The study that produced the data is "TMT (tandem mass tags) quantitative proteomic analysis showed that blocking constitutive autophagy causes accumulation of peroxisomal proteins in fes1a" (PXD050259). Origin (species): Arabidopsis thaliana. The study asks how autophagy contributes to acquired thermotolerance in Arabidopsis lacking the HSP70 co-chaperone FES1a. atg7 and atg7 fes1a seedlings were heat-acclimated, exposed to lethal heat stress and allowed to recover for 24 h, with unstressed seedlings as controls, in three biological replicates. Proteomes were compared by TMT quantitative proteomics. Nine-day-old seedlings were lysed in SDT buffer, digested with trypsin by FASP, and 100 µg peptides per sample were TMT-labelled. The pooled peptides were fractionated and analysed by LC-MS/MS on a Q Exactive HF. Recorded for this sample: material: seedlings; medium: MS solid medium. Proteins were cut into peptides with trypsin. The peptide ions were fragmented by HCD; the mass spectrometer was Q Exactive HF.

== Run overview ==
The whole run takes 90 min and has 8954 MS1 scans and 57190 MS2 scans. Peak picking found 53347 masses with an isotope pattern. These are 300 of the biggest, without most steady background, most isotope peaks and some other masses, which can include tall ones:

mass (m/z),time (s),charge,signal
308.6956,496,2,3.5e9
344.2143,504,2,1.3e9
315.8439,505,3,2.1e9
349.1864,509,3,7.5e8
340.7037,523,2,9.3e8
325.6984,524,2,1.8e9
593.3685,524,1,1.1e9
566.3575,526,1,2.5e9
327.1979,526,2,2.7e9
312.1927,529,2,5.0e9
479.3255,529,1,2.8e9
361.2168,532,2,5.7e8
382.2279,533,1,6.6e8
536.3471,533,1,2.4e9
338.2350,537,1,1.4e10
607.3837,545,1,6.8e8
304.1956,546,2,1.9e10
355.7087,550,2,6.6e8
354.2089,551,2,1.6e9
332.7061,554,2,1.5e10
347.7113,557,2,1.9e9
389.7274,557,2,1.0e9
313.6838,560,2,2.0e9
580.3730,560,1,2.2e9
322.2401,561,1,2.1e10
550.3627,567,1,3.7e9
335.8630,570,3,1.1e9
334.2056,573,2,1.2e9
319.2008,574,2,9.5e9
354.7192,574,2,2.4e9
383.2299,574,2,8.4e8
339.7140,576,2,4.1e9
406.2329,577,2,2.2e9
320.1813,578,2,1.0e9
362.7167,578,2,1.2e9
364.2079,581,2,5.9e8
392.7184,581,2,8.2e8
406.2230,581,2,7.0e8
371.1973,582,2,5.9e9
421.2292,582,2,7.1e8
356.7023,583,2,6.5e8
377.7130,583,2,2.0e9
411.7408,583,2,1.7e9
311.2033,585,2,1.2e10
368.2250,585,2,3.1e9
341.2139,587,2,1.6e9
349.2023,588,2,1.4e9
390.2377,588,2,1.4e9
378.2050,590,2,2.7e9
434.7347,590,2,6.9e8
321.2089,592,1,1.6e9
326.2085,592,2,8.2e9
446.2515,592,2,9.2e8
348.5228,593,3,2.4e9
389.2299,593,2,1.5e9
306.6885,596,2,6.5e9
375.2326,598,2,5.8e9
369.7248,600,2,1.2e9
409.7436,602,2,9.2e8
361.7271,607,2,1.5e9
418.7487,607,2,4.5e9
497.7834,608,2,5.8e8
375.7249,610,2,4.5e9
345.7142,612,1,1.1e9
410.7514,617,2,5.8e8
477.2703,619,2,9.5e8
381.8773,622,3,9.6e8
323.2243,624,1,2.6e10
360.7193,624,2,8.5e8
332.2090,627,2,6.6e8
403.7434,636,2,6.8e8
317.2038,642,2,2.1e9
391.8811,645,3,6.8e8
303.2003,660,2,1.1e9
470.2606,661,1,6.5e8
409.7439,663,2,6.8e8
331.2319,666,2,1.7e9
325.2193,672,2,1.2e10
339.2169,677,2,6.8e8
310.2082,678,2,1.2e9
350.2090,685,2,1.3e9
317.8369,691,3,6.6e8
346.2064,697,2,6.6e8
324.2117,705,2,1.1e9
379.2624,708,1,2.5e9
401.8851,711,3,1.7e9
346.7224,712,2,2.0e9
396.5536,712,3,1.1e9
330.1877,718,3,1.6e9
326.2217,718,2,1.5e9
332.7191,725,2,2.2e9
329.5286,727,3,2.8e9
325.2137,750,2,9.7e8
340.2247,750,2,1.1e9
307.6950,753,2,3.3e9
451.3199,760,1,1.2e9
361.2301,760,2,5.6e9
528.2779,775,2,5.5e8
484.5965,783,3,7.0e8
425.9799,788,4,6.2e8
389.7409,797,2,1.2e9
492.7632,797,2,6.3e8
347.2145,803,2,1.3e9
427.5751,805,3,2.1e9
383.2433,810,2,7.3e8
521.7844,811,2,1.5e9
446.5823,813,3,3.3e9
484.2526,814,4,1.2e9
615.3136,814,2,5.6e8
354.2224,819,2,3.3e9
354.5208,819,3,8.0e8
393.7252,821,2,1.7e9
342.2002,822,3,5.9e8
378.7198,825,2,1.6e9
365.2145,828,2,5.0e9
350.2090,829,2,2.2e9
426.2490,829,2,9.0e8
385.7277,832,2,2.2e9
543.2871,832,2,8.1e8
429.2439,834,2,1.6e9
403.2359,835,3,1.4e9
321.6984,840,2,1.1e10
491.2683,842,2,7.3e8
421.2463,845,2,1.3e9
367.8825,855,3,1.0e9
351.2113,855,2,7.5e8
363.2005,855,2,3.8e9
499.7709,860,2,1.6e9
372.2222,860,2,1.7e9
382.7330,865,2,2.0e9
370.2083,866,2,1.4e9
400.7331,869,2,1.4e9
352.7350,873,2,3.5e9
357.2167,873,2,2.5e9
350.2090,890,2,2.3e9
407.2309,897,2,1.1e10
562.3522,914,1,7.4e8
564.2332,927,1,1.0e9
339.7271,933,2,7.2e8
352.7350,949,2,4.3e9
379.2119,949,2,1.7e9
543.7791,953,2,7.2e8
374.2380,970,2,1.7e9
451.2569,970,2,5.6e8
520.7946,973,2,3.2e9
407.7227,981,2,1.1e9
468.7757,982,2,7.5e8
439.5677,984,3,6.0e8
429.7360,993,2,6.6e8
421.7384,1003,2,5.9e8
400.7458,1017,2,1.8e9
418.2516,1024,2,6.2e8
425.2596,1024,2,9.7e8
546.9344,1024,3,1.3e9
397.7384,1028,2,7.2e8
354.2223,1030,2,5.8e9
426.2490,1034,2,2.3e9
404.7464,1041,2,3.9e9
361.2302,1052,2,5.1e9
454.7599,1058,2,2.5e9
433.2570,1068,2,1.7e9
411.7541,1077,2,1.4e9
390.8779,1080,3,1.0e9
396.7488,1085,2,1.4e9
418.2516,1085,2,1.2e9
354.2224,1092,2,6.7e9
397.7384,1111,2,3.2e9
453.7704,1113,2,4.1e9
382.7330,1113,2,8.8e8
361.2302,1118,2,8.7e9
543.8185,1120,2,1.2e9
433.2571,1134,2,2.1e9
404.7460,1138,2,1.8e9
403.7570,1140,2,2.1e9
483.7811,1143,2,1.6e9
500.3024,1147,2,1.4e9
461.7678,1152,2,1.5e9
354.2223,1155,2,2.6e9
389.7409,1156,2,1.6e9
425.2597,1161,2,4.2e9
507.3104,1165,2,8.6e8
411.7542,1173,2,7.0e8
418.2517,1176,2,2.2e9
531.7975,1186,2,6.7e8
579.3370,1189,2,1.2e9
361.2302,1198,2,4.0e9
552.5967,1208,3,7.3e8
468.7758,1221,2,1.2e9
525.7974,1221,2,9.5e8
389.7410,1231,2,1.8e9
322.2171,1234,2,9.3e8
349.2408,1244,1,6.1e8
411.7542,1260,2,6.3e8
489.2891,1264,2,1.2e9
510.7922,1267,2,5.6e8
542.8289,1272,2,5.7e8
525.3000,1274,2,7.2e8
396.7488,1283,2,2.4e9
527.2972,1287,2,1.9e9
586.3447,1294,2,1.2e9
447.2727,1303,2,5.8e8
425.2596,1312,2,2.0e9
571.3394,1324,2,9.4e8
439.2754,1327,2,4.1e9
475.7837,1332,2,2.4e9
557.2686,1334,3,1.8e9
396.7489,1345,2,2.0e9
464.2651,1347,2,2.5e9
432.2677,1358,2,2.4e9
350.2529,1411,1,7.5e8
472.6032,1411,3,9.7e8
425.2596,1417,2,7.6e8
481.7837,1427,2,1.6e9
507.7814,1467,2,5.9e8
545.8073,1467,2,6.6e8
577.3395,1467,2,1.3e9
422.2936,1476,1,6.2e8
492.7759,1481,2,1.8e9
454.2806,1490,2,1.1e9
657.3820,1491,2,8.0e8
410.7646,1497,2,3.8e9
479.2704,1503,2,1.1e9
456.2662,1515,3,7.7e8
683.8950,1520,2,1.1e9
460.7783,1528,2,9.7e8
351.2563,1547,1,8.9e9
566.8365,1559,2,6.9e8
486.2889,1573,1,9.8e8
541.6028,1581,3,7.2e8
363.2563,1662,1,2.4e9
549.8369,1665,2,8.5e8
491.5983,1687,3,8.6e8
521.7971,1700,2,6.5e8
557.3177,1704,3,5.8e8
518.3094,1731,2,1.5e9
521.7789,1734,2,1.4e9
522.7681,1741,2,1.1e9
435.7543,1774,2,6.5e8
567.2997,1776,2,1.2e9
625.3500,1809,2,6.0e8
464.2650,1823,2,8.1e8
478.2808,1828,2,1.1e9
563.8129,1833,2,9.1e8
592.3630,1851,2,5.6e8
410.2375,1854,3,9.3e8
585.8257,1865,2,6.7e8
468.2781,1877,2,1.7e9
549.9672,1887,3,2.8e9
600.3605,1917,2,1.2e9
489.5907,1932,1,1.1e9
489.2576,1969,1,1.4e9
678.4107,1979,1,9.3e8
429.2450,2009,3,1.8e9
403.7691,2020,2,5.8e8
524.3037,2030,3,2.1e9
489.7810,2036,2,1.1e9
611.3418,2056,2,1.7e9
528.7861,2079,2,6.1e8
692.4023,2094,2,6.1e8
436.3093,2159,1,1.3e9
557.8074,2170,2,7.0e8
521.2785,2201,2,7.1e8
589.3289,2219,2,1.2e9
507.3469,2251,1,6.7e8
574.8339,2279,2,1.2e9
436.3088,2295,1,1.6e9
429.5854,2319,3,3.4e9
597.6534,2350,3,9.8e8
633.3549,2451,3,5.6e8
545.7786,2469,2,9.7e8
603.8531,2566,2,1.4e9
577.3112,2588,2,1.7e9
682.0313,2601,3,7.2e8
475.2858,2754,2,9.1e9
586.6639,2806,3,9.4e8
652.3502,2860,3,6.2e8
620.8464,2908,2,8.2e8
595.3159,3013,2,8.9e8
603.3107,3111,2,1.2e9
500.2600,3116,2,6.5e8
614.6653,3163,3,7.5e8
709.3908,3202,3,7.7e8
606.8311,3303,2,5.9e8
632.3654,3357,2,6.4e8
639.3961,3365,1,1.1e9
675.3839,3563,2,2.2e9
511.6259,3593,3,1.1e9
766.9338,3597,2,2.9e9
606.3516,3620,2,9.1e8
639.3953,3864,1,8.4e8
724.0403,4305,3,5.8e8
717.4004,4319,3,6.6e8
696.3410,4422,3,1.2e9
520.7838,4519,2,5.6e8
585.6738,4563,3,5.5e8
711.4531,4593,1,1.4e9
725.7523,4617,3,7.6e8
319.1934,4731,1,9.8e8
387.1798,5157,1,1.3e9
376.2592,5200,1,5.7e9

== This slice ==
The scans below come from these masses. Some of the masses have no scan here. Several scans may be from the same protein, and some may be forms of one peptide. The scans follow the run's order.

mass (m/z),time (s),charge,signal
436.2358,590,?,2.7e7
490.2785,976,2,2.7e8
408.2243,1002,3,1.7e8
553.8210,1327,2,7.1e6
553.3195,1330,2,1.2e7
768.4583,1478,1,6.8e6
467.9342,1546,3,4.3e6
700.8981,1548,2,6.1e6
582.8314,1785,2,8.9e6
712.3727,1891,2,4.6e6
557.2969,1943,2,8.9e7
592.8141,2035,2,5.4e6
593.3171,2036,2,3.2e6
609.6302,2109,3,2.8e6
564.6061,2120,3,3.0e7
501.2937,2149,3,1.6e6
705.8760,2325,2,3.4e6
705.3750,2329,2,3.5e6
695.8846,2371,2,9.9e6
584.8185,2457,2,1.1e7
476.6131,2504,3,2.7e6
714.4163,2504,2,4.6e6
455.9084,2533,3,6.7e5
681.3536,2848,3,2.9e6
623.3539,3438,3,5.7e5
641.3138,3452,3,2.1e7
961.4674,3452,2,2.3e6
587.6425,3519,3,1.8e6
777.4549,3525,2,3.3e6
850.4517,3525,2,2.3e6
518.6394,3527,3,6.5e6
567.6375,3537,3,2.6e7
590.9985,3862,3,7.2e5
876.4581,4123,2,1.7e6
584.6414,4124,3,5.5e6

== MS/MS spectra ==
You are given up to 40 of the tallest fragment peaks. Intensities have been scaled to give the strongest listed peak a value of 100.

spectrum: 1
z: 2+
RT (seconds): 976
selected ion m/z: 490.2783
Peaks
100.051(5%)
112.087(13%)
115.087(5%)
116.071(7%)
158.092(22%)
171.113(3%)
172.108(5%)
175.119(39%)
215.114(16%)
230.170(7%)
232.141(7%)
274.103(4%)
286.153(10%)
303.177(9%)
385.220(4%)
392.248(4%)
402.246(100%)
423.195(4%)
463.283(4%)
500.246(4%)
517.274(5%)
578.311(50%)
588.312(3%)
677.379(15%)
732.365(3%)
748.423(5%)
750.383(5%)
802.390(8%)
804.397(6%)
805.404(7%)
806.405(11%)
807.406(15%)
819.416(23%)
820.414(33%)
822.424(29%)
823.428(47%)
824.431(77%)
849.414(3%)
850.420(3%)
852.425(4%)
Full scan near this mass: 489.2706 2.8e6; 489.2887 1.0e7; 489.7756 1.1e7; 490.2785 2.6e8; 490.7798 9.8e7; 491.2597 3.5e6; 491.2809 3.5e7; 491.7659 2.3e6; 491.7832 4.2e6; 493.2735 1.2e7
Proposed peptide: (+304.21)-SADVAGR (99%)
Protein: Aspartate aminotransferase 3, chloroplastic (ASP3, P46644)
Annotation:
  402.246 y4
  578.311 b3
  175.119 y1
  158.092 y1-NH3
  215.114 y2-NH3
  677.379 b4
  112.087 R-NH3 immonium
  286.153 y3-NH3
  303.177 y3
  232.141 y2
  748.423 b5
  517.274 y5
  385.220 y4-NH3
  500.246 y5-NH3
  463.283 b2
  392.248 b1
  588.312 y6
  171.113 int. VA

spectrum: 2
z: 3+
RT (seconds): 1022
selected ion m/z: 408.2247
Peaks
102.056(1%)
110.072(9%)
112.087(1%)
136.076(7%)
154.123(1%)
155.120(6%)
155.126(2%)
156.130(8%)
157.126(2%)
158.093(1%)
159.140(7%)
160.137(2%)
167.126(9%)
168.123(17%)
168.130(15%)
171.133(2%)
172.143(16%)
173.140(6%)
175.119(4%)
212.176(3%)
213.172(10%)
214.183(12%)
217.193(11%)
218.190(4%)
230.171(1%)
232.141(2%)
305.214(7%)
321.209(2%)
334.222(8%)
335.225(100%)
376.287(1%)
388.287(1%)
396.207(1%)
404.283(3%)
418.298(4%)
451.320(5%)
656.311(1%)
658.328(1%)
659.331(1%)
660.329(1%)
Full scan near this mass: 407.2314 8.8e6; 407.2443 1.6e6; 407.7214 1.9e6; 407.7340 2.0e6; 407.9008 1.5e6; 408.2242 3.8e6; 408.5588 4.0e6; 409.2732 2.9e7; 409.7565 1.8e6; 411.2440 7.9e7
Proposed peptide: (+304.21)-VYETHNR (90%)
Protein: Protein trichome birefringence-like 6 (TBL6, Q9LZQ1)
Annotation:
  110.072 H immonium
  305.214 cleaved tag
  136.076 Y immonium
  175.119 y1
  404.283 b1
  102.056 E immonium
  158.093 y1-NH3
  112.087 R-NH3 immonium
  656.311 y5
  376.287 a1

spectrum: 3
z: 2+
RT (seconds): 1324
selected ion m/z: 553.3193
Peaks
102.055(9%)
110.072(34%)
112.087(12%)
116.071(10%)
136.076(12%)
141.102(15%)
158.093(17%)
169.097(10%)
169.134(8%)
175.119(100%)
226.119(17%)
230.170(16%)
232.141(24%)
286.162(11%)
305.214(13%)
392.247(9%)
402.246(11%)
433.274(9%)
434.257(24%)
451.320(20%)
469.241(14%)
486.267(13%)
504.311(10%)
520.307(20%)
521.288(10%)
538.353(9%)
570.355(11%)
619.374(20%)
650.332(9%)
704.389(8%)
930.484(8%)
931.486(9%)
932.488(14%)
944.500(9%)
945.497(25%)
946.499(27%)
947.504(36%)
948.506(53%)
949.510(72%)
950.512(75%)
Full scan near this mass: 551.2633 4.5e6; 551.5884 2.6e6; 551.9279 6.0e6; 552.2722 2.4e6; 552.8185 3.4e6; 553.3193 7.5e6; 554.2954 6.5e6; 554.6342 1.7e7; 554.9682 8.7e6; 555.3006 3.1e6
Proposed peptide: (+304.21)-QAAENLR (95%)
Protein: Myosin-17 (XI-K, F4K5J1)
Annotation:
  175.119 y1
  158.093 y1-NH3
  305.214 cleaved tag
  112.087 R-NH3 immonium
  402.246 y3
  504.311 b2
  102.055 E immonium
  433.274 b1
  704.389 b4

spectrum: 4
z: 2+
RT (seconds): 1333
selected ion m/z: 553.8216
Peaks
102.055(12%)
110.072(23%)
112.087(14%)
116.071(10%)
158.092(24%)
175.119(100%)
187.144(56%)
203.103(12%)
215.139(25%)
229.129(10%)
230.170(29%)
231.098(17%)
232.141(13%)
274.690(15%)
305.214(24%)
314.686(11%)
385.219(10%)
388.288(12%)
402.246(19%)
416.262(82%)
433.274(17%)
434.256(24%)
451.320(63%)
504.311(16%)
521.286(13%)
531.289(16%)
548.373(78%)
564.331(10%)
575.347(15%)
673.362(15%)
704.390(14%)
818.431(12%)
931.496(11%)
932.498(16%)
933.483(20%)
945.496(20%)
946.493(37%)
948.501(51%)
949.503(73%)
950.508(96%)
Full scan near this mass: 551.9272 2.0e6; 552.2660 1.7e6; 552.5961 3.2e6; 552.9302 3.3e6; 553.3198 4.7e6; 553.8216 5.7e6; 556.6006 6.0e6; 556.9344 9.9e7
Proposed peptide: (+304.21)-QAAENLR picked at isotope +1 (99%)
Protein: Myosin-17 (XI-K, F4K5J1)
Annotation:
  175.119 y1
  305.214 cleaved tag
  158.092 y1-NH3
  402.246 y3
  433.274 b1
  531.289 y4
  504.311 b2
  575.347 b3
  673.362 y6
  704.390 b4
  112.087 R-NH3 immonium
  102.055 E immonium
  818.431 b5
  385.219 y3-NH3

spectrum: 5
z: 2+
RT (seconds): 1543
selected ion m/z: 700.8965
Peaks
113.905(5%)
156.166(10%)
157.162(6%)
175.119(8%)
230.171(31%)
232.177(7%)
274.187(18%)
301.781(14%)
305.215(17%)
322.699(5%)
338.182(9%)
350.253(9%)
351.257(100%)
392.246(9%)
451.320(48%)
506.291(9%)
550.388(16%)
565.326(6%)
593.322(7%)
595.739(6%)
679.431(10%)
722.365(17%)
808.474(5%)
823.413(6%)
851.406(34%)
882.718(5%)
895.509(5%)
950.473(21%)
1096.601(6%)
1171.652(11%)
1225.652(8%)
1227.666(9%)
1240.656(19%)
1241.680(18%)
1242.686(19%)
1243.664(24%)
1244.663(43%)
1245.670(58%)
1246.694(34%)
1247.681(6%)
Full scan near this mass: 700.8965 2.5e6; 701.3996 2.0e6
Proposed peptide: (+304.21)-SNSEEVK(+304.21) (99%)
Protein: Glutathione S-transferase U7 (GSTU7, Q9ZW24)
Annotation:
  451.320 y1
  851.406 b5
  950.473 b6
  722.365 b4
  305.215 cleaved tag
  550.388 y2
  679.431 y3
  392.246 b1
  506.291 b2
  593.322 b3
  823.413 a5
  565.326 a3
  895.509 y5
  808.474 y4

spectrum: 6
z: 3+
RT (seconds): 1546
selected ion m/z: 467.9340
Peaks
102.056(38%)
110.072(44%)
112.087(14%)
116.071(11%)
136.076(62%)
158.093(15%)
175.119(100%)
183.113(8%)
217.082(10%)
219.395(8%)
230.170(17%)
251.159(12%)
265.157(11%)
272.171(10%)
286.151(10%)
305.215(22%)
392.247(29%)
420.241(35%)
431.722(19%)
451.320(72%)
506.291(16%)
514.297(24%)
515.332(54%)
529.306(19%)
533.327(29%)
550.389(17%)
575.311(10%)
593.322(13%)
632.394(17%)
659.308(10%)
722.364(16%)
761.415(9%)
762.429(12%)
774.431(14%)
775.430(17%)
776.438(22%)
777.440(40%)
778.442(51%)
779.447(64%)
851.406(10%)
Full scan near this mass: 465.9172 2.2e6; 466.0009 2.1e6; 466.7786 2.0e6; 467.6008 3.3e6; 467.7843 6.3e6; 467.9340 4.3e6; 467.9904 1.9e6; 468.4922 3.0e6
Proposed peptide: (+304.21)-SNSEEVK(+304.21) picked at isotope +1 (99%)
Protein: Glutathione S-transferase U7 (GSTU7, Q9ZW24)
Annotation:
  451.320 y1
  102.056 E immonium
  392.247 b1
  305.215 cleaved tag
  550.389 y2
  722.364 b4
  506.291 b2
  593.322 b3
  575.311 b3-H2O
  851.406 b5

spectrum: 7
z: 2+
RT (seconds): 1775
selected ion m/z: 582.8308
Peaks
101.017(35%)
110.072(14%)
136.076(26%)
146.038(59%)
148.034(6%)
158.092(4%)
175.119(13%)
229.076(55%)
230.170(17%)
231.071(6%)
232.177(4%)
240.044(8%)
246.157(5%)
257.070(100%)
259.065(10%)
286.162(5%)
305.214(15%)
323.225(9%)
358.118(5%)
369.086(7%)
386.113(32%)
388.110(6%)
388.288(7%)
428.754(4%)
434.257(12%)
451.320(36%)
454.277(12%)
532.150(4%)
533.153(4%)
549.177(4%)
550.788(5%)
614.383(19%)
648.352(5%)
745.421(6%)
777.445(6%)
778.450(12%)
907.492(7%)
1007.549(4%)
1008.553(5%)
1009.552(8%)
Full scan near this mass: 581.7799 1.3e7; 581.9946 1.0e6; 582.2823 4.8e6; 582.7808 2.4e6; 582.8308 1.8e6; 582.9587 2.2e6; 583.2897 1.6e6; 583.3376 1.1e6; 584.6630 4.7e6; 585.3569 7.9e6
Proposed peptide: (+304.21)-DAVVEATR (70%); alternatively (+304.21)-DVEIASAR (10%)
Protein: Glutathione S-transferase U7 (GSTU7, Q9ZW24), if the peptide is right
Annotation (first sequence):
  305.214 cleaved tag
  175.119 y1
  745.421 y7
  158.092 y1-NH3

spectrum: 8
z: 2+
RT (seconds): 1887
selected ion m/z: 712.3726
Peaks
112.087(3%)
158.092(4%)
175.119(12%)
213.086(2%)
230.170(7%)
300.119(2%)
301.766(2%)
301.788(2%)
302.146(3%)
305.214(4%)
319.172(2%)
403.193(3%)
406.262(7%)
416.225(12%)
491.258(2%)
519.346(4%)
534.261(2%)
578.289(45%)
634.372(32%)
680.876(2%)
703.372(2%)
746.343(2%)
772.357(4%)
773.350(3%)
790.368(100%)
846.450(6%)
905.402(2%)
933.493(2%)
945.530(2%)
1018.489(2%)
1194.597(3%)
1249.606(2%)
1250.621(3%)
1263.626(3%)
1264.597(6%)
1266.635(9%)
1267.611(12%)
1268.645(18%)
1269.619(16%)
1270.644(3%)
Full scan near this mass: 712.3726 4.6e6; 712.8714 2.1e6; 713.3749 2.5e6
Proposed peptide: (+304.21)-TLDPDSATGSR (99%)
Protein: Myosin-17 (XI-K, F4K5J1)
Annotation:
  790.368 y8
  578.289 y6
  634.372 b3
  175.119 y1
  406.262 b1
  846.450 b5
  772.357 y8-H2O
  158.092 y1-NH3
  305.214 cleaved tag
  519.346 b2
  112.087 R-NH3 immonium
  773.350 y8-NH3
  403.193 y4-NH3
  302.146 y3-NH3
  491.258 y5
  1018.489 y10
  319.172 y3
  300.119 int. PDS
  905.402 y9
  703.372 precursor-H2O++
  213.086 int. DP
  933.493 b6

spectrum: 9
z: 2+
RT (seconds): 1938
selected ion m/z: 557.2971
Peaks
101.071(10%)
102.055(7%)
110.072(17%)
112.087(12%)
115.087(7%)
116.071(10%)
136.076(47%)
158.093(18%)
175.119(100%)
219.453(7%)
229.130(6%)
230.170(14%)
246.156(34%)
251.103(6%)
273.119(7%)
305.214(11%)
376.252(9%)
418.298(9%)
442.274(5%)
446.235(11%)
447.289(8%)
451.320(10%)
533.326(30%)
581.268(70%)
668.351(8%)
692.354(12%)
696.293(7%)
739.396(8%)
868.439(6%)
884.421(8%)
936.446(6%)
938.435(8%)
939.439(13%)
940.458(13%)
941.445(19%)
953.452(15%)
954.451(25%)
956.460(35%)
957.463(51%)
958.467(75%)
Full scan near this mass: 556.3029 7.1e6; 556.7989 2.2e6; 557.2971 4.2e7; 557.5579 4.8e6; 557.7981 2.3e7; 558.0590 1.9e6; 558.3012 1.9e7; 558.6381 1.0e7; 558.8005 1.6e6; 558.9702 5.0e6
Proposed peptide: (+304.21)-FSEAEAR (95%)
Protein: Myosin-17 (XI-K, F4K5J1) (or a close relative)
Annotation:
  175.119 y1
  246.156 y2
  158.093 y1-NH3
  112.087 R-NH3 immonium
  305.214 cleaved tag
  446.235 y4
  739.396 b4
  102.055 E immonium
  868.439 b5
  229.130 y2-NH3

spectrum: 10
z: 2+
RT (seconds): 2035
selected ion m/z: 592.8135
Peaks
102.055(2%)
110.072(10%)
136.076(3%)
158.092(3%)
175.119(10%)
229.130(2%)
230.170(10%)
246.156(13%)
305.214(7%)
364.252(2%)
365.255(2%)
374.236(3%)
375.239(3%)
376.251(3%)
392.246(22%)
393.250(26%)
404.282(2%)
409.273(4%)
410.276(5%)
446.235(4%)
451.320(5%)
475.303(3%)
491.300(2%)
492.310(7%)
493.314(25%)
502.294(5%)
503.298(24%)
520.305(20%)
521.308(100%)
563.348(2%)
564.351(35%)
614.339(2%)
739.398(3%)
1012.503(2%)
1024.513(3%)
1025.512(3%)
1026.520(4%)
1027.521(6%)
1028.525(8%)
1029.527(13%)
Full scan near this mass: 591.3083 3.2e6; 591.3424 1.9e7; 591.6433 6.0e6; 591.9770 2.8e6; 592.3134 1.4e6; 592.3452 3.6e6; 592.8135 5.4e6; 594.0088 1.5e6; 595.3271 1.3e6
Relative to scan 9, the neutral mass is about 71.03 Da heavier. Shared peaks include scan 9's y1, y2 and y4.
Proposed peptide: (+304.21)-AFSEAEAR (90%)
Protein: Myosin-17 (XI-K, F4K5J1)
Annotation:
  246.156 y2
  175.119 y1
  305.214 cleaved tag
  446.235 y4
  376.251 b1
  739.398 b4
  158.092 y1-NH3
  102.055 E immonium
  229.130 y2-NH3

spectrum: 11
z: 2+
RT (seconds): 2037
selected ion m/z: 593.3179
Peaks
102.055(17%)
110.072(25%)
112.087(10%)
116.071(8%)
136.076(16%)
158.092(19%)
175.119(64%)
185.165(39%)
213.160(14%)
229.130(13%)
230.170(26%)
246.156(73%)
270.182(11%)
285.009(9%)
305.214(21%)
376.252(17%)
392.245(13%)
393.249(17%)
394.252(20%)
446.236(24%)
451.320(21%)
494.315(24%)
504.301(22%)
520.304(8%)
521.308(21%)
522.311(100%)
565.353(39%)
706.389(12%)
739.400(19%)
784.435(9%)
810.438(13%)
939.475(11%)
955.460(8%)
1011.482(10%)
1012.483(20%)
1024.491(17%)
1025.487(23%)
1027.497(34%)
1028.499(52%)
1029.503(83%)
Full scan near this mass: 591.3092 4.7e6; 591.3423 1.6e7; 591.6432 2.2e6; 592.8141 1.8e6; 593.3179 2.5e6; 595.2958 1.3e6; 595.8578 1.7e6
Proposed peptide: (+304.21)-AFSEAEAR picked at isotope +1 (99%)
Protein: Myosin-17 (XI-K, F4K5J1)
Annotation:
  246.156 y2
  175.119 y1
  446.236 y4
  305.214 cleaved tag
  739.400 b4
  158.092 y1-NH3
  376.252 b1
  102.055 E immonium
  810.438 b5
  229.130 y2-NH3
  939.475 b6
  112.087 R-NH3 immonium

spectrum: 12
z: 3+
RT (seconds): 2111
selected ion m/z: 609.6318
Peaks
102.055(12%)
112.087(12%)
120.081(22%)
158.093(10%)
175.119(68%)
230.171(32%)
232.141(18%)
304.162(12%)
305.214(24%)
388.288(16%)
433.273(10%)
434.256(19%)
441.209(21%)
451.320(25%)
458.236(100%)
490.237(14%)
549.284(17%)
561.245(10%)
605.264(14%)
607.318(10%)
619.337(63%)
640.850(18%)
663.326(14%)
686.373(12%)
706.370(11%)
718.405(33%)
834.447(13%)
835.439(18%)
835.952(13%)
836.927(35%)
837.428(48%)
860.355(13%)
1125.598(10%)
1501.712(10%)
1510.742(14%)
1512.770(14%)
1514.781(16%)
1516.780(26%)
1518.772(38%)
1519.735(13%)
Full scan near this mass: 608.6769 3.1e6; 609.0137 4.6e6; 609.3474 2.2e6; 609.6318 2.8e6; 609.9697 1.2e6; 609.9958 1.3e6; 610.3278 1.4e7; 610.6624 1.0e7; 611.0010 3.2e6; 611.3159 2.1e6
Proposed peptide: (+304.21)-QSGEAGAAFVN(+0.98)SGGNR (55%); alternatively (+304.21)-QSGEAGAAFVNSGGN(+0.98)R (5%)
Protein: DUF1995 domain-containing protein (C24_LOCUS23364, A0A5S9Y7W3), if the peptide is right
Annotation (first sequence):
  175.119 y1
  305.214 cleaved tag
  120.081 F immonium
  605.264 y6
  490.237 y5
  102.055 E immonium
  112.087 R-NH3 immonium
  706.370 b4
  158.093 y1-NH3
  433.273 b1

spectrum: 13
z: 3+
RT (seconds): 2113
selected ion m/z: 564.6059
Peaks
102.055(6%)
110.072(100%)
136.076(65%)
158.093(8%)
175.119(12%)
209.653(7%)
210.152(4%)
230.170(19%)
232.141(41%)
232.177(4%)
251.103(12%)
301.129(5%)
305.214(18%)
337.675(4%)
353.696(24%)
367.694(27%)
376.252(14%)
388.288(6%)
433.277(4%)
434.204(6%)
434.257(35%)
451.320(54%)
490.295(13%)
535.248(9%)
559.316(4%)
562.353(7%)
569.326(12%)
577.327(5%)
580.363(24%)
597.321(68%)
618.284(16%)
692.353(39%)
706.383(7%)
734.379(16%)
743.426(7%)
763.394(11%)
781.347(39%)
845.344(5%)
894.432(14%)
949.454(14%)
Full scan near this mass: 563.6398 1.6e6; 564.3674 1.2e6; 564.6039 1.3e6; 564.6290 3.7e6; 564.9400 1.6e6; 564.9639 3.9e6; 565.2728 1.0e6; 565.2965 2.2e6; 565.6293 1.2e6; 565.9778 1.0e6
Proposed peptide: (+304.21)-EYHIYM(+15.99)TSDGR (99%)
Protein: Aspartate aminotransferase 3, chloroplastic (ASP3, P46644)
Annotation:
  110.072 H immonium
  597.321 b2
  136.076 Y immonium
  232.141 y2
  781.347 y7-CH4SO
  434.257 b1
  367.694 b3++
  305.214 cleaved tag
  734.379 b3
  618.284 y6-CH4SO
  894.432 y8-CH4SO
  569.326 a2
  175.119 y1
  535.248 y5
  158.093 y1-NH3
  706.383 a3
  434.204 y4
  102.055 E immonium
  845.344 y7
  301.129 int. YH

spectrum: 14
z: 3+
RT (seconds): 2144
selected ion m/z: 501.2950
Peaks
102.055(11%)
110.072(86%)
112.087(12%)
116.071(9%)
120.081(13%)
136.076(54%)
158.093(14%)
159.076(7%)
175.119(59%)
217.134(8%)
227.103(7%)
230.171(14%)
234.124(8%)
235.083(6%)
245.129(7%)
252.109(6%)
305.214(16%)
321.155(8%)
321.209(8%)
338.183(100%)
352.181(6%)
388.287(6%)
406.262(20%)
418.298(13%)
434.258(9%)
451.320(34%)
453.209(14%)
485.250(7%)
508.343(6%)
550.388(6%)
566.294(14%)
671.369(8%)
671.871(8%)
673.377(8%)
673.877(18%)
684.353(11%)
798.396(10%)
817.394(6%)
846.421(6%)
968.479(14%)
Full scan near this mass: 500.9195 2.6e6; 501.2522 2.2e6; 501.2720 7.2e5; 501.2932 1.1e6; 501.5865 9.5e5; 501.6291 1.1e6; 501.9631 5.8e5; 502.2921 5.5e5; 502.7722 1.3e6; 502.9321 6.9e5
Proposed peptide: (+304.21)-LVPREEVAER (50%); alternatively (+304.21)-IVPREEVAER (5%)
Protein: UDP-glycosyltransferase 84A2 (UGT84A2, Q9LVF0) (or a close relative), if the peptide is right
Annotation (first sequence):
  175.119 y1
  305.214 cleaved tag
  158.093 y1-NH3
  968.479 y8-NH3
  418.298 b1
  112.087 R-NH3 immonium
  102.055 E immonium

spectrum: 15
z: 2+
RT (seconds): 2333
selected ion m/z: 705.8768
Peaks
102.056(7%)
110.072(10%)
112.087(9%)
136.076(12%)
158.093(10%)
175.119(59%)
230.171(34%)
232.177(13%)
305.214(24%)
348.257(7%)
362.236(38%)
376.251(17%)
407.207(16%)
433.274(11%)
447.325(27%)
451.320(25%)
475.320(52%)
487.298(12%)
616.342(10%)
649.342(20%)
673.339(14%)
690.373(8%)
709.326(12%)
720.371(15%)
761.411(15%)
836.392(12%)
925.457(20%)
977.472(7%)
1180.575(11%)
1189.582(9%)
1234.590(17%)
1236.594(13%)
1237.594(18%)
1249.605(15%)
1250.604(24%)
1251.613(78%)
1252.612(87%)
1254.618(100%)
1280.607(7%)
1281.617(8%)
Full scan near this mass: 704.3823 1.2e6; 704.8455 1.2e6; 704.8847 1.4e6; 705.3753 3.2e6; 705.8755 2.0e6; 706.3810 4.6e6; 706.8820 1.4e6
Proposed peptide: (+304.21)-QQEALETMR picked at isotope +1 (99%)
Protein: Myosin-17 (XI-K, F4K5J1)
Annotation:
  175.119 y1
  305.214 cleaved tag
  407.207 y3
  761.411 b4
  720.371 y6
  433.274 b1
  158.093 y1-NH3
  112.087 R-NH3 immonium
  690.373 b3
  102.056 E immonium
  977.472 y8

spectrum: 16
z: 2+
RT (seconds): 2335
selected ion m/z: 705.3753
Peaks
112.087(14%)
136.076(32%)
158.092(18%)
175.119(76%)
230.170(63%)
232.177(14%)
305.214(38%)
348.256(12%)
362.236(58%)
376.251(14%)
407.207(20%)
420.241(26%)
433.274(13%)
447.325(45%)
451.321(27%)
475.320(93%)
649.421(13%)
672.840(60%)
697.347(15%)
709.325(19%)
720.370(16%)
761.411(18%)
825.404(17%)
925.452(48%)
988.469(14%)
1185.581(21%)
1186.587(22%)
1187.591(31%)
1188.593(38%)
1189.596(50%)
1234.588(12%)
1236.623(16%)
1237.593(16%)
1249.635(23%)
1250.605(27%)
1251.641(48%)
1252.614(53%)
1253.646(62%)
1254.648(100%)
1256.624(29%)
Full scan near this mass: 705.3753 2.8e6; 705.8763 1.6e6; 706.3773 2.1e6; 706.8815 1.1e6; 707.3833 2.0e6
Proposed peptide: (+304.21)-QQEALETMR (90%)
Protein: Myosin-17 (XI-K, F4K5J1)
Annotation:
  175.119 y1
  305.214 cleaved tag
  407.207 y3
  158.092 y1-NH3
  761.411 b4
  720.370 y6
  112.087 R-NH3 immonium
  433.274 b1

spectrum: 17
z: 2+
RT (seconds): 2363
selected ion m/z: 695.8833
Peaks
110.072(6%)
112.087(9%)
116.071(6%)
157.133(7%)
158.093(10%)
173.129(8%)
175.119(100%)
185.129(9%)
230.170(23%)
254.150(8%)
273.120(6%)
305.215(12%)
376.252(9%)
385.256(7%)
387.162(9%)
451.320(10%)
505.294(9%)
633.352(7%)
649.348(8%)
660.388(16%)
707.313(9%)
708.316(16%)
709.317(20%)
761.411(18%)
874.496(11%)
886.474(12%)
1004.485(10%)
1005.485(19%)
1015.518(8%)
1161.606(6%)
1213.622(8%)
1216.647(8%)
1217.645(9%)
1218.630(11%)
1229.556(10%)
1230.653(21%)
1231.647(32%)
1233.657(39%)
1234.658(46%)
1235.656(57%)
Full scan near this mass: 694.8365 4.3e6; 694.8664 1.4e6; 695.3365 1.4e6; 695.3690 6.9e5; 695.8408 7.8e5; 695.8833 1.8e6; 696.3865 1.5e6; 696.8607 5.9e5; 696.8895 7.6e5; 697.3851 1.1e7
Proposed peptide: (+304.21)-AEQQLINDR (99%)
Protein: Aspartate aminotransferase 3, chloroplastic (ASP3, P46644)
Annotation:
  175.119 y1
  761.411 b4
  305.215 cleaved tag
  886.474 y7
  874.496 b5
  158.093 y1-NH3
  376.252 b1
  112.087 R-NH3 immonium
  505.294 b2
  387.162 y3-NH3
  1217.645 b8 M+1
  1216.647 b8
  1015.518 y8
  633.352 b3
  273.120 y2-NH3

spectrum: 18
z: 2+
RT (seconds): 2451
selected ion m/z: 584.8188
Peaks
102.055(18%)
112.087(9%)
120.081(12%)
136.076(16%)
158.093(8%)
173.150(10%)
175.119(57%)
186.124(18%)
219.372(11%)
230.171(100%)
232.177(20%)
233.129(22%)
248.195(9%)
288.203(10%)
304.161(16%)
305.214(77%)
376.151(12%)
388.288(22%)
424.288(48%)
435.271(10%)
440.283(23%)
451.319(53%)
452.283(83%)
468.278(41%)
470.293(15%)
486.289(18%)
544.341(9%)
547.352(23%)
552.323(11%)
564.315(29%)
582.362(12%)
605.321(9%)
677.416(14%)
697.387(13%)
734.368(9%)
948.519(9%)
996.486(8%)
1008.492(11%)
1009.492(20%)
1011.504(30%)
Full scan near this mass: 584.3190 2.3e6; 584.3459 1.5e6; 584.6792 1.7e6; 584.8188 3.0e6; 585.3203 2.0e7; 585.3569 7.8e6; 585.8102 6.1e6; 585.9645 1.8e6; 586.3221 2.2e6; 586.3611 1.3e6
Proposed peptide: (+304.21)-GQDEFIR (95%)
Protein: Cytochrome P450 84A1 (CYP84A1, Q42600)
Annotation:
  305.214 cleaved tag
  175.119 y1
  564.315 y4
  102.055 E immonium
  120.081 F immonium
  435.271 y3
  288.203 y2
  112.087 R-NH3 immonium
  734.368 b4
  605.321 b3
  158.093 y1-NH3

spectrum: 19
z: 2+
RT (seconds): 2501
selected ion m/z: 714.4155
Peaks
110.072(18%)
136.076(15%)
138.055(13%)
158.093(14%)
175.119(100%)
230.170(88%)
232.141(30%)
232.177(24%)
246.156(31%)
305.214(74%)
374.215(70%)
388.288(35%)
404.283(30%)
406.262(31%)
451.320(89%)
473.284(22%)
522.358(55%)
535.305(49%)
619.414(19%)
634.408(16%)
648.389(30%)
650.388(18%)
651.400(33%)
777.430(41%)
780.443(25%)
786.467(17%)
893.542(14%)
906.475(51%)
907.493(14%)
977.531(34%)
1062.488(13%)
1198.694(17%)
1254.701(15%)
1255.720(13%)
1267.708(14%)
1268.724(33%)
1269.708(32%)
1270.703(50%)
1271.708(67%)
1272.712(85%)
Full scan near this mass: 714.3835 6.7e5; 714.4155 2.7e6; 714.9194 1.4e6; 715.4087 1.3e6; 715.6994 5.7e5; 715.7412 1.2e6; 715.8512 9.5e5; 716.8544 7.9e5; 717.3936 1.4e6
Proposed peptide: (+304.21)-TELEEAK(+304.21) (99%)
Protein: Myosin-17 (XI-K, F4K5J1)
Annotation:
  451.320 y1
  305.214 cleaved tag
  522.358 y2
  906.475 b5
  535.305 b2
  777.430 b4
  651.400 y3
  406.262 b1
  648.389 b3
  780.443 y4

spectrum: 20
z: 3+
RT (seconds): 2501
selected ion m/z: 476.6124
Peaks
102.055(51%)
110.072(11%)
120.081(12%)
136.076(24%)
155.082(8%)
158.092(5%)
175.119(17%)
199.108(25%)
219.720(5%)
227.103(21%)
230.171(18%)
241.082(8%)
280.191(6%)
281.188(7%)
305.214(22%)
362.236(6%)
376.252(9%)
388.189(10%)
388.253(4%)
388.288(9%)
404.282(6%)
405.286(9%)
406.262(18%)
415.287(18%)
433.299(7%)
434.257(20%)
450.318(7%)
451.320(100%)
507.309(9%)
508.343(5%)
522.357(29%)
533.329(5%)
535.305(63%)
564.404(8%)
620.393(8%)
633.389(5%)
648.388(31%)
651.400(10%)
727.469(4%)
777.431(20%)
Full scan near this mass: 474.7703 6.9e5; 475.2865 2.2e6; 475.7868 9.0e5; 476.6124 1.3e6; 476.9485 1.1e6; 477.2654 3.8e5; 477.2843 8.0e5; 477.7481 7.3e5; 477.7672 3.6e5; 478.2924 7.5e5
Same neutral mass as scan 19, at another charge and at about the same time. Shared peaks include that scan's b1, b2, b3, b4, y1, y2 and y3.
Proposed peptide: (+304.21)-TELEEAK(+304.21) (99%)
Protein: Myosin-17 (XI-K, F4K5J1)
Annotation:
  451.320 y1
  535.305 b2
  102.055 E immonium
  648.388 b3
  522.357 y2
  305.214 cleaved tag
  777.431 b4
  406.262 b1
  651.400 y3
  507.309 a2
  620.393 a3
  633.389 y3-H2O

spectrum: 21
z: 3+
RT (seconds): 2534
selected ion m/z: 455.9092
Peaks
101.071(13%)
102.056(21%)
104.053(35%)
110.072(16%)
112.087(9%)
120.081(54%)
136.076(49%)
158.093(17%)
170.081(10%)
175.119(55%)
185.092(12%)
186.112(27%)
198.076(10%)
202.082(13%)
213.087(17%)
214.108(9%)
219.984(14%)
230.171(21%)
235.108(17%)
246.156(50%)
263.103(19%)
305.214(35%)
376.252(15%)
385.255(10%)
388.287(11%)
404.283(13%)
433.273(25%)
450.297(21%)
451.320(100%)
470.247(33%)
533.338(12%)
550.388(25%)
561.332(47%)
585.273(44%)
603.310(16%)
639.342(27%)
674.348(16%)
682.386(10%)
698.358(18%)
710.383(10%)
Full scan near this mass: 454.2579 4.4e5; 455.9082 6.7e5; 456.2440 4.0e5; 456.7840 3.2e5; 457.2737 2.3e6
Proposed peptide: (+304.21)-AGQMAELDAR (99%)
Protein: Myosin-17 (XI-K, F4K5J1) (or a close relative)
Annotation:
  175.119 y1
  246.156 y2
  561.332 b3
  104.053 M immonium
  305.214 cleaved tag
  433.273 b2
  102.056 E immonium
  158.093 y1-NH3
  603.310 y5
  674.348 y6
  376.252 b1
  101.071 Q immonium
  533.338 a3
  112.087 R-NH3 immonium

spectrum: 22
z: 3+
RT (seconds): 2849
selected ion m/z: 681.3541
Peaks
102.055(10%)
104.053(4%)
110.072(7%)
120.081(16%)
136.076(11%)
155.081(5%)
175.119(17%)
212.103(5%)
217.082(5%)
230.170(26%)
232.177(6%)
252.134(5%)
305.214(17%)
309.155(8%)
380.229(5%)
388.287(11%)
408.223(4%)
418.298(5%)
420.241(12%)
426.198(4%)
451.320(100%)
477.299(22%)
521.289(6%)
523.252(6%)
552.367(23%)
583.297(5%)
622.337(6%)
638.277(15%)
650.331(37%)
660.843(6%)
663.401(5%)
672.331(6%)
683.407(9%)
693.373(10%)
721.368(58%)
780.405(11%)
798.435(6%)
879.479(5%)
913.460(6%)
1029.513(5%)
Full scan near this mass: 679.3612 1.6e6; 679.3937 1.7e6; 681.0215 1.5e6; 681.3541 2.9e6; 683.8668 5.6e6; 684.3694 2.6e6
Proposed peptide: (+304.21)-DTEAPPGGVDDMTK(+304.21) picked at isotope +1 (99%)
Protein: Myosin-17 (XI-K, F4K5J1)
Annotation:
  451.320 y1
  721.368 b4
  650.331 b3
  552.367 y2
  305.214 cleaved tag
  420.241 b1
  102.055 E immonium
  693.373 a4
  683.407 y3
  309.155 int. PPGG
  523.252 int. PPGGVD
  622.337 a3
  913.460 y5
  798.435 y4
  660.843 y10++
  521.289 b2
  212.103 int. PGG
  252.134 int. PPG
  1029.513 b8
  155.081 int. PG
  408.223 int. PPGGV
  426.198 int. PGGVD
  104.053 M immonium

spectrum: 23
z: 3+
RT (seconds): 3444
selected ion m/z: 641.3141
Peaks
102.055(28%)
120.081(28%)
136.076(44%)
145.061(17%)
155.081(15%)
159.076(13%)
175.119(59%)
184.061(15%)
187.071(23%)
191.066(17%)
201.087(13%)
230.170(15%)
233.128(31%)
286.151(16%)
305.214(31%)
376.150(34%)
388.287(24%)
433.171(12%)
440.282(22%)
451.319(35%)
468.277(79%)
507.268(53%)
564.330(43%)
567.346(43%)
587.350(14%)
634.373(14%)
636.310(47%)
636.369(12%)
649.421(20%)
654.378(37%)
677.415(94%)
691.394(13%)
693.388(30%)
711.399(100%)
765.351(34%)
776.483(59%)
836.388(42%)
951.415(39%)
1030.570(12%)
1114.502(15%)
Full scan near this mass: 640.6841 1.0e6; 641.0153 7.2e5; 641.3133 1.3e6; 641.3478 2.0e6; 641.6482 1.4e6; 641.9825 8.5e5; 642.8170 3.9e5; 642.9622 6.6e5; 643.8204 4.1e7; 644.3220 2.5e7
Proposed peptide: (+304.21)-YVSGPYDAEEGFQR (99%)
Protein: Glucose-6-phosphate 1-dehydrogenase 6, cytoplasmic (G6PD6, Q9FJI5)
Annotation:
  711.399 b4
  468.277 b1
  175.119 y1
  507.268 y4
  636.310 y5
  136.076 Y immonium
  567.346 b2
  836.388 y7
  951.415 y8
  654.378 b3
  376.150 int. PYD
  765.351 y6
  305.214 cleaved tag
  693.388 b4-H2O
  102.055 E immonium
  120.081 F immonium
  187.071 int. DA
  440.282 a1
  145.061 int. SG
  286.151 y2-NH3
  155.081 int. GP
  201.087 int. AE
  159.076 int. DA-CO
  433.171 int. GPYD
  636.369 b3-H2O

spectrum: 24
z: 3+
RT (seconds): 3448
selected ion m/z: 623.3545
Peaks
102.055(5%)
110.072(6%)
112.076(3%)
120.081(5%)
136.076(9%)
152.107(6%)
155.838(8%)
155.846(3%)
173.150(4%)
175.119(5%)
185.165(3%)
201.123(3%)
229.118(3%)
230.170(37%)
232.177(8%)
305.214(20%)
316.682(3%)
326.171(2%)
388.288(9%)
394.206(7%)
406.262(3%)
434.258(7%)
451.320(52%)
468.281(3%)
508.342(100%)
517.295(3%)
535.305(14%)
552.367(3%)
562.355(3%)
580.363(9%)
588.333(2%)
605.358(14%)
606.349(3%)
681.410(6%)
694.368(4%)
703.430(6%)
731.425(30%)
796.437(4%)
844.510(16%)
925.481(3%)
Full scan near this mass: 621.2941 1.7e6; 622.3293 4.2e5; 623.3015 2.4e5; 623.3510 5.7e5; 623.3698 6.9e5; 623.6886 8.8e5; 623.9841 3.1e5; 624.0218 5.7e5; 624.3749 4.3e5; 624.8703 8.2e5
Proposed peptide: (+304.21)-ETPVLVEDTEK(+304.21) (99%)
Protein: Myosin-17 (XI-K, F4K5J1)
Annotation:
  451.320 y1
  731.425 b4
  305.214 cleaved tag
  844.510 b5
  535.305 b2
  580.363 y2
  434.258 b1
  703.430 a4
  681.410 y3
  102.055 E immonium
  796.437 y4
  562.355 y2-H2O
  517.295 b2-H2O
  925.481 y5
  406.262 a1

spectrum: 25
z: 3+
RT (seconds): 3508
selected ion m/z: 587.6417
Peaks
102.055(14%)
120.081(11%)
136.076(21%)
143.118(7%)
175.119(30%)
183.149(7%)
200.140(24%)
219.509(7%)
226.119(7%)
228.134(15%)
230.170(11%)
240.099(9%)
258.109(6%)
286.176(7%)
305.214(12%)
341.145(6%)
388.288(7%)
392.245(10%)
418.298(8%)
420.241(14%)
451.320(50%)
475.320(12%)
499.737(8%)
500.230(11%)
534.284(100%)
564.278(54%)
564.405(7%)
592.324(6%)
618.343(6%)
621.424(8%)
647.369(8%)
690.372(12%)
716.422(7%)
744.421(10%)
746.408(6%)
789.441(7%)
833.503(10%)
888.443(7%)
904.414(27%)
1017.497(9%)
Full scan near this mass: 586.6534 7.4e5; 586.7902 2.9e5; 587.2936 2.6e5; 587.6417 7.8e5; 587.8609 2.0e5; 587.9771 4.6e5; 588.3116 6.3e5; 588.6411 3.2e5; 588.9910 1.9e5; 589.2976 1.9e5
Proposed peptide: (+304.21)-DNPILPQDPYER (99%)
Protein: Glutathione S-transferase U7 (GSTU7, Q9ZW24)
Annotation:
  534.284 b2
  564.278 y4
  175.119 y1
  904.414 y7
  136.076 Y immonium
  102.055 E immonium
  420.241 b1
  305.214 cleaved tag
  744.421 b4
  392.245 a1
  1017.497 y8
  716.422 a4
  226.119 int. PQ
  341.145 int. PQD

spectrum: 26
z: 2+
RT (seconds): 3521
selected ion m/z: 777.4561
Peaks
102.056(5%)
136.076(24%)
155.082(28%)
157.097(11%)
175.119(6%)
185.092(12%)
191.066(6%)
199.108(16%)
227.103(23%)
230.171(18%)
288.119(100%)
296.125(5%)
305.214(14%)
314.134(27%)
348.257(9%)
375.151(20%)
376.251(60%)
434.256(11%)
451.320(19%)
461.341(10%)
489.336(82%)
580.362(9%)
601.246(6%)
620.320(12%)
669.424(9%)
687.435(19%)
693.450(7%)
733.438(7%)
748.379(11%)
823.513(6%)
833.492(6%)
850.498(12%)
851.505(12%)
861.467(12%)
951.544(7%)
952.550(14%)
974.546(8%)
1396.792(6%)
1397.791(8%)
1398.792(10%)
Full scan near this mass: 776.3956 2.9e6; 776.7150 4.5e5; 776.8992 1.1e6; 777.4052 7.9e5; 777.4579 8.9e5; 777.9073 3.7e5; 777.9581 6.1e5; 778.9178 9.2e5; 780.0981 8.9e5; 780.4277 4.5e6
Proposed peptide: (+304.21)-EADQLLEK(+304.21) (90%)
Protein: Glucose-6-phosphate 1-dehydrogenase 6, cytoplasmic (G6PD6, Q9FJI5)
Annotation:
  451.320 y1
  305.214 cleaved tag
  620.320 b3
  861.467 b5
  748.379 b4
  434.256 b1
  580.362 y2
  974.546 b6
  693.450 y3
  102.056 E immonium

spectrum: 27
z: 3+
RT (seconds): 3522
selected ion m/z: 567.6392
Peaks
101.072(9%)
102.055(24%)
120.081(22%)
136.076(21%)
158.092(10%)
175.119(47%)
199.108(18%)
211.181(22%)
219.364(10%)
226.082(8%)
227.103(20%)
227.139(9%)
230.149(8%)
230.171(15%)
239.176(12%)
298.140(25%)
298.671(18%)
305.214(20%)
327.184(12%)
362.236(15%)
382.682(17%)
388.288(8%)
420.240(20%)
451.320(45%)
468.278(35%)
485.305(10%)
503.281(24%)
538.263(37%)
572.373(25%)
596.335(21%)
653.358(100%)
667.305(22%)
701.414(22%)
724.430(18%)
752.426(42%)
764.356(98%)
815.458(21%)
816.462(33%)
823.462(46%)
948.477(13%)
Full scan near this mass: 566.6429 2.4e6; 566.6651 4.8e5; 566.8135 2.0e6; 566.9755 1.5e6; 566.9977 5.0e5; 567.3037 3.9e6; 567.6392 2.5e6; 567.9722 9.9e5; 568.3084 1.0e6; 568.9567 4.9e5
Proposed peptide: (+304.21)-YQGVAIPEAYER picked at isotope +1 (99%)
Protein: Glucose-6-phosphate 1-dehydrogenase 6, cytoplasmic (G6PD6, Q9FJI5)
Annotation:
  653.358 b3
  764.356 y6
  175.119 y1
  823.462 b5
  752.426 b4
  538.263 y4
  468.278 b1
  298.140 int. PEA
  102.055 E immonium
  667.305 y5
  136.076 Y immonium
  596.335 b2
  227.103 int. PE
  305.214 cleaved tag
  199.108 int. PE-CO
  724.430 a4
  382.682 y6++
  948.477 y8
  158.092 y1-NH3
  101.072 Q immonium

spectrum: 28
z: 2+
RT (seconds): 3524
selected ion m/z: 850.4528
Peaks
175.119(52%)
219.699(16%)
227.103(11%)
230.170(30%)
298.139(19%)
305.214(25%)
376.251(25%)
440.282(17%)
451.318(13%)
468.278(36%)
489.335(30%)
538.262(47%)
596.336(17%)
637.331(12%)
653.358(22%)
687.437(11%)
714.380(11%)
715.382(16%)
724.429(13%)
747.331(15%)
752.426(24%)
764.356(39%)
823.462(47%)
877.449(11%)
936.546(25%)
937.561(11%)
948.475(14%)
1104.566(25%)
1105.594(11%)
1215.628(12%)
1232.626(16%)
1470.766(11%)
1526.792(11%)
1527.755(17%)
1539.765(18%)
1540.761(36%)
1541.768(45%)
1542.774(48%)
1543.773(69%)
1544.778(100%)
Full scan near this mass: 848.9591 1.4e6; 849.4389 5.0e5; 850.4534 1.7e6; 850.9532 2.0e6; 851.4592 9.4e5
Proposed peptide: (+304.21)-YQGVAIPEAYER (99%)
Protein: Glucose-6-phosphate 1-dehydrogenase 6, cytoplasmic (G6PD6, Q9FJI5)
Annotation:
  175.119 y1
  538.262 y4
  823.462 b5
  764.356 y6
  468.278 b1
  936.546 b6
  1104.566 y10
  305.214 cleaved tag
  752.426 b4
  653.358 b3
  298.139 int. PEA
  596.336 b2
  440.282 a1
  1232.626 y11
  747.331 y6-NH3
  948.475 y8
  724.429 a4
  877.449 y7

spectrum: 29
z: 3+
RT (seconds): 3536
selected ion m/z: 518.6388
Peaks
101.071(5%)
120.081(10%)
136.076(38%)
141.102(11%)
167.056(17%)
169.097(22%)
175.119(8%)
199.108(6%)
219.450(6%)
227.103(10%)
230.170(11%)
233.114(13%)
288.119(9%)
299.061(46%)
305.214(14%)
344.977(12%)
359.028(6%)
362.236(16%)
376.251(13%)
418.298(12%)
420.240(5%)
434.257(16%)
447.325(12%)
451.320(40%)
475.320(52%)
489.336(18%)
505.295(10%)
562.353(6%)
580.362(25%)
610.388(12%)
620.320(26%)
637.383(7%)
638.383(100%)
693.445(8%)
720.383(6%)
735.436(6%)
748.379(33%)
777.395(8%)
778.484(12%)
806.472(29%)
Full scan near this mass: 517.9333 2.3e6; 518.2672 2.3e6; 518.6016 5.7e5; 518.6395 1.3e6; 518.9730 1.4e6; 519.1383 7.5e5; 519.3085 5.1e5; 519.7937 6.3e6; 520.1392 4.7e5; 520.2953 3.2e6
The same neutral mass as scan 26, in a different charge state and at about the same time. Recurring here: that scan's b1, b3, b4, y1, y2 and y3.
Proposed peptide: (+304.21)-EADQLLEK(+304.21) (99%)
Protein: Glucose-6-phosphate 1-dehydrogenase 6, cytoplasmic (G6PD6, Q9FJI5)
Annotation:
  451.320 y1
  748.379 b4
  620.320 b3
  580.362 y2
  434.257 b1
  305.214 cleaved tag
  505.295 b2
  693.445 y3
  720.383 a4
  562.353 y2-H2O
  101.071 Q immonium

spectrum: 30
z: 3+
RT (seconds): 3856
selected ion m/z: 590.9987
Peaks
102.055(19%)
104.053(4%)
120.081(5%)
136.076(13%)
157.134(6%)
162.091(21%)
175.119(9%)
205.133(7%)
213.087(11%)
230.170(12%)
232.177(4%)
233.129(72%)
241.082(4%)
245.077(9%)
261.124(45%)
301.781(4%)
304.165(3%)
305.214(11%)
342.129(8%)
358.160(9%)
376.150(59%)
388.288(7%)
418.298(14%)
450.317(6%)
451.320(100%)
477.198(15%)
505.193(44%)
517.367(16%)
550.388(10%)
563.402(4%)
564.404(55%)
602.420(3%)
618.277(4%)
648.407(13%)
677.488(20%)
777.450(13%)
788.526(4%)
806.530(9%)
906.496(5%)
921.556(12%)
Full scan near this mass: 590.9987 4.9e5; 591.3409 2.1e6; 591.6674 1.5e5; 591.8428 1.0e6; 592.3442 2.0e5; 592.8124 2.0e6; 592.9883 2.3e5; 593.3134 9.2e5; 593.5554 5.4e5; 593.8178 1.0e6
Proposed peptide: (+304.21)-IVMEEEDAVK(+304.21) (99%)
Protein: Cleavage and polyadenylation specificity factor subunit 3-I (CPSF73-I, Q9C952)
Annotation:
  451.320 y1
  102.055 E immonium
  517.367 b2
  418.298 b1
  648.407 b3
  777.450 b4
  305.214 cleaved tag
  550.388 y2
  906.496 b5
  104.053 M immonium

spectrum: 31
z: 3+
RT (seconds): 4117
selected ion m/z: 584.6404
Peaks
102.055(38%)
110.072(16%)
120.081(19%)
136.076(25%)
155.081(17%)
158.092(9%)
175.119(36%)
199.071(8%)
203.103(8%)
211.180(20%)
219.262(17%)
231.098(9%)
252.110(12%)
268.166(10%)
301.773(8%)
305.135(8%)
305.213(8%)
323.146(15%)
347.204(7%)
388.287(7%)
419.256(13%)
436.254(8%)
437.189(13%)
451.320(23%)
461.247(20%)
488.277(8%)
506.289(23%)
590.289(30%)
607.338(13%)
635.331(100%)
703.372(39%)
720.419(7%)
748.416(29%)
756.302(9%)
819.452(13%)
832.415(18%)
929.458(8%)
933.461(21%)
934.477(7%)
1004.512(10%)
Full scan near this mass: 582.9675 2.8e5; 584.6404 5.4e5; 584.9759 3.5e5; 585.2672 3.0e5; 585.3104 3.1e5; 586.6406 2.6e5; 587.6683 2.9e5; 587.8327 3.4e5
Proposed peptide: (+304.21)-NSELATELENATR (99%)
Protein: Myosin-17 (XI-K, F4K5J1)
Annotation:
  635.331 b3
  703.372 y6
  102.055 E immonium
  175.119 y1
  590.289 y5
  748.416 b4
  506.289 b2
  933.461 y8
  461.247 y4
  832.415 y7
  419.256 b1
  607.338 a3
  819.452 b5
  158.092 y1-NH3
  231.098 int. TE
  305.213 cleaved tag
  488.277 b2-H2O
  203.103 int. TE-CO
  347.204 y3
  720.419 a4

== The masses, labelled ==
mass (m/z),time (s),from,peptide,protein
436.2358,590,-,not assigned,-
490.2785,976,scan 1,(+304.21)-SADVAGR,ASP3
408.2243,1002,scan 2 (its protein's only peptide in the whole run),(+304.21)-VYETHNR,TBL6 (rests on one peptide)
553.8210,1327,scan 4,(+304.21)-QAAENLR picked at isotope +1,XI-K
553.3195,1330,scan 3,(+304.21)-QAAENLR,XI-K
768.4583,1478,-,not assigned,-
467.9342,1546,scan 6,(+304.21)-SNSEEVK(+304.21) picked at isotope +1,GSTU7
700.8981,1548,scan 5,(+304.21)-SNSEEVK(+304.21),GSTU7
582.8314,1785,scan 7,(+304.21)-DAVVEATR (uncertain),"GSTU7, if the peptide is right"
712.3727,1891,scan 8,(+304.21)-TLDPDSATGSR,XI-K
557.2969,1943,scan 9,(+304.21)-FSEAEAR,XI-K (or a close relative)
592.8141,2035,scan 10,(+304.21)-AFSEAEAR,XI-K
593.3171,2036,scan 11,(+304.21)-AFSEAEAR picked at isotope +1,XI-K
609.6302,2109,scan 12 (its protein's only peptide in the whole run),(+304.21)-QSGEAGAAFVN(+0.98)SGGNR (uncertain),"DUF1995 domain-containing protein (A0A5S9Y7W3), if the peptide is right (rests on one peptide)"
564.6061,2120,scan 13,(+304.21)-EYHIYM(+15.99)TSDGR,ASP3
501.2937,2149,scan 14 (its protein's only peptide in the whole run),(+304.21)-LVPREEVAER (uncertain),"UGT84A2 (or a close relative), if the peptide is right (rests on one peptide)"
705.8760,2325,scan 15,(+304.21)-QQEALETMR picked at isotope +1,XI-K
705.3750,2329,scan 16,(+304.21)-QQEALETMR,XI-K
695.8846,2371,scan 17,(+304.21)-AEQQLINDR,ASP3
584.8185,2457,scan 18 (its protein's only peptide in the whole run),(+304.21)-GQDEFIR,CYP84A1 (rests on one peptide)
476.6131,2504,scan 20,(+304.21)-TELEEAK(+304.21),XI-K
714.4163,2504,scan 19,(+304.21)-TELEEAK(+304.21),XI-K
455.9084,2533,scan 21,(+304.21)-AGQMAELDAR,XI-K (or a close relative)
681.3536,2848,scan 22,(+304.21)-DTEAPPGGVDDMTK(+304.21) picked at isotope +1,XI-K
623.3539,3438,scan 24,(+304.21)-ETPVLVEDTEK(+304.21),XI-K
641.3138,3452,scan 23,(+304.21)-YVSGPYDAEEGFQR,G6PD6
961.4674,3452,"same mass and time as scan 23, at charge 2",(+304.21)-YVSGPYDAEEGFQR,G6PD6
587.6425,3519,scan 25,(+304.21)-DNPILPQDPYER,GSTU7
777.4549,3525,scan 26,(+304.21)-EADQLLEK(+304.21),G6PD6
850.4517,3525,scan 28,(+304.21)-YQGVAIPEAYER,G6PD6
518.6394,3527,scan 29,(+304.21)-EADQLLEK(+304.21),G6PD6
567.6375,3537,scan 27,(+304.21)-YQGVAIPEAYER picked at isotope +1,G6PD6
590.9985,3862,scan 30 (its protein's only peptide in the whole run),(+304.21)-IVMEEEDAVK(+304.21),CPSF73-I (rests on one peptide)
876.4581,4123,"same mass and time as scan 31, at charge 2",(+304.21)-NSELATELENATR,XI-K
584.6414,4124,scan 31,(+304.21)-NSELATELENATR,XI-K

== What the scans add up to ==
- Scans 1, 13 and 17: 3 peptides of Aspartate aminotransferase 3, chloroplastic (ASP3, P46644). These scans cover residues 99-107, 313-319 and 413-423 of its 449 residues.
- Scans 3, 4, 8, 9, 10, 11, 15, 16, 19, 20, 21, 22, 24 and 31: 10 peptides of Myosin-17 (XI-K, F4K5J1). These scans cover residues 56-69, 387-397, 721-730, 913-919, 926-934, 964-974, 994-1000 and 1002-1022 of its 1531 residues. 2 of the peptides could also come from a close relative.
- Scans 5, 6 and 25: 2 peptides of Glutathione S-transferase U7 (GSTU7, Q9ZW24). These scans cover residues 5-11 and 85-96 of its 227 residues. Scan 7 may belong here too.
- Scans 23, 26, 27, 28 and 29: 3 peptides of Glucose-6-phosphate 1-dehydrogenase 6, cytoplasmic (G6PD6, Q9FJI5). These scans cover residues 110-123, 429-440 and 492-499 of its 515 residues.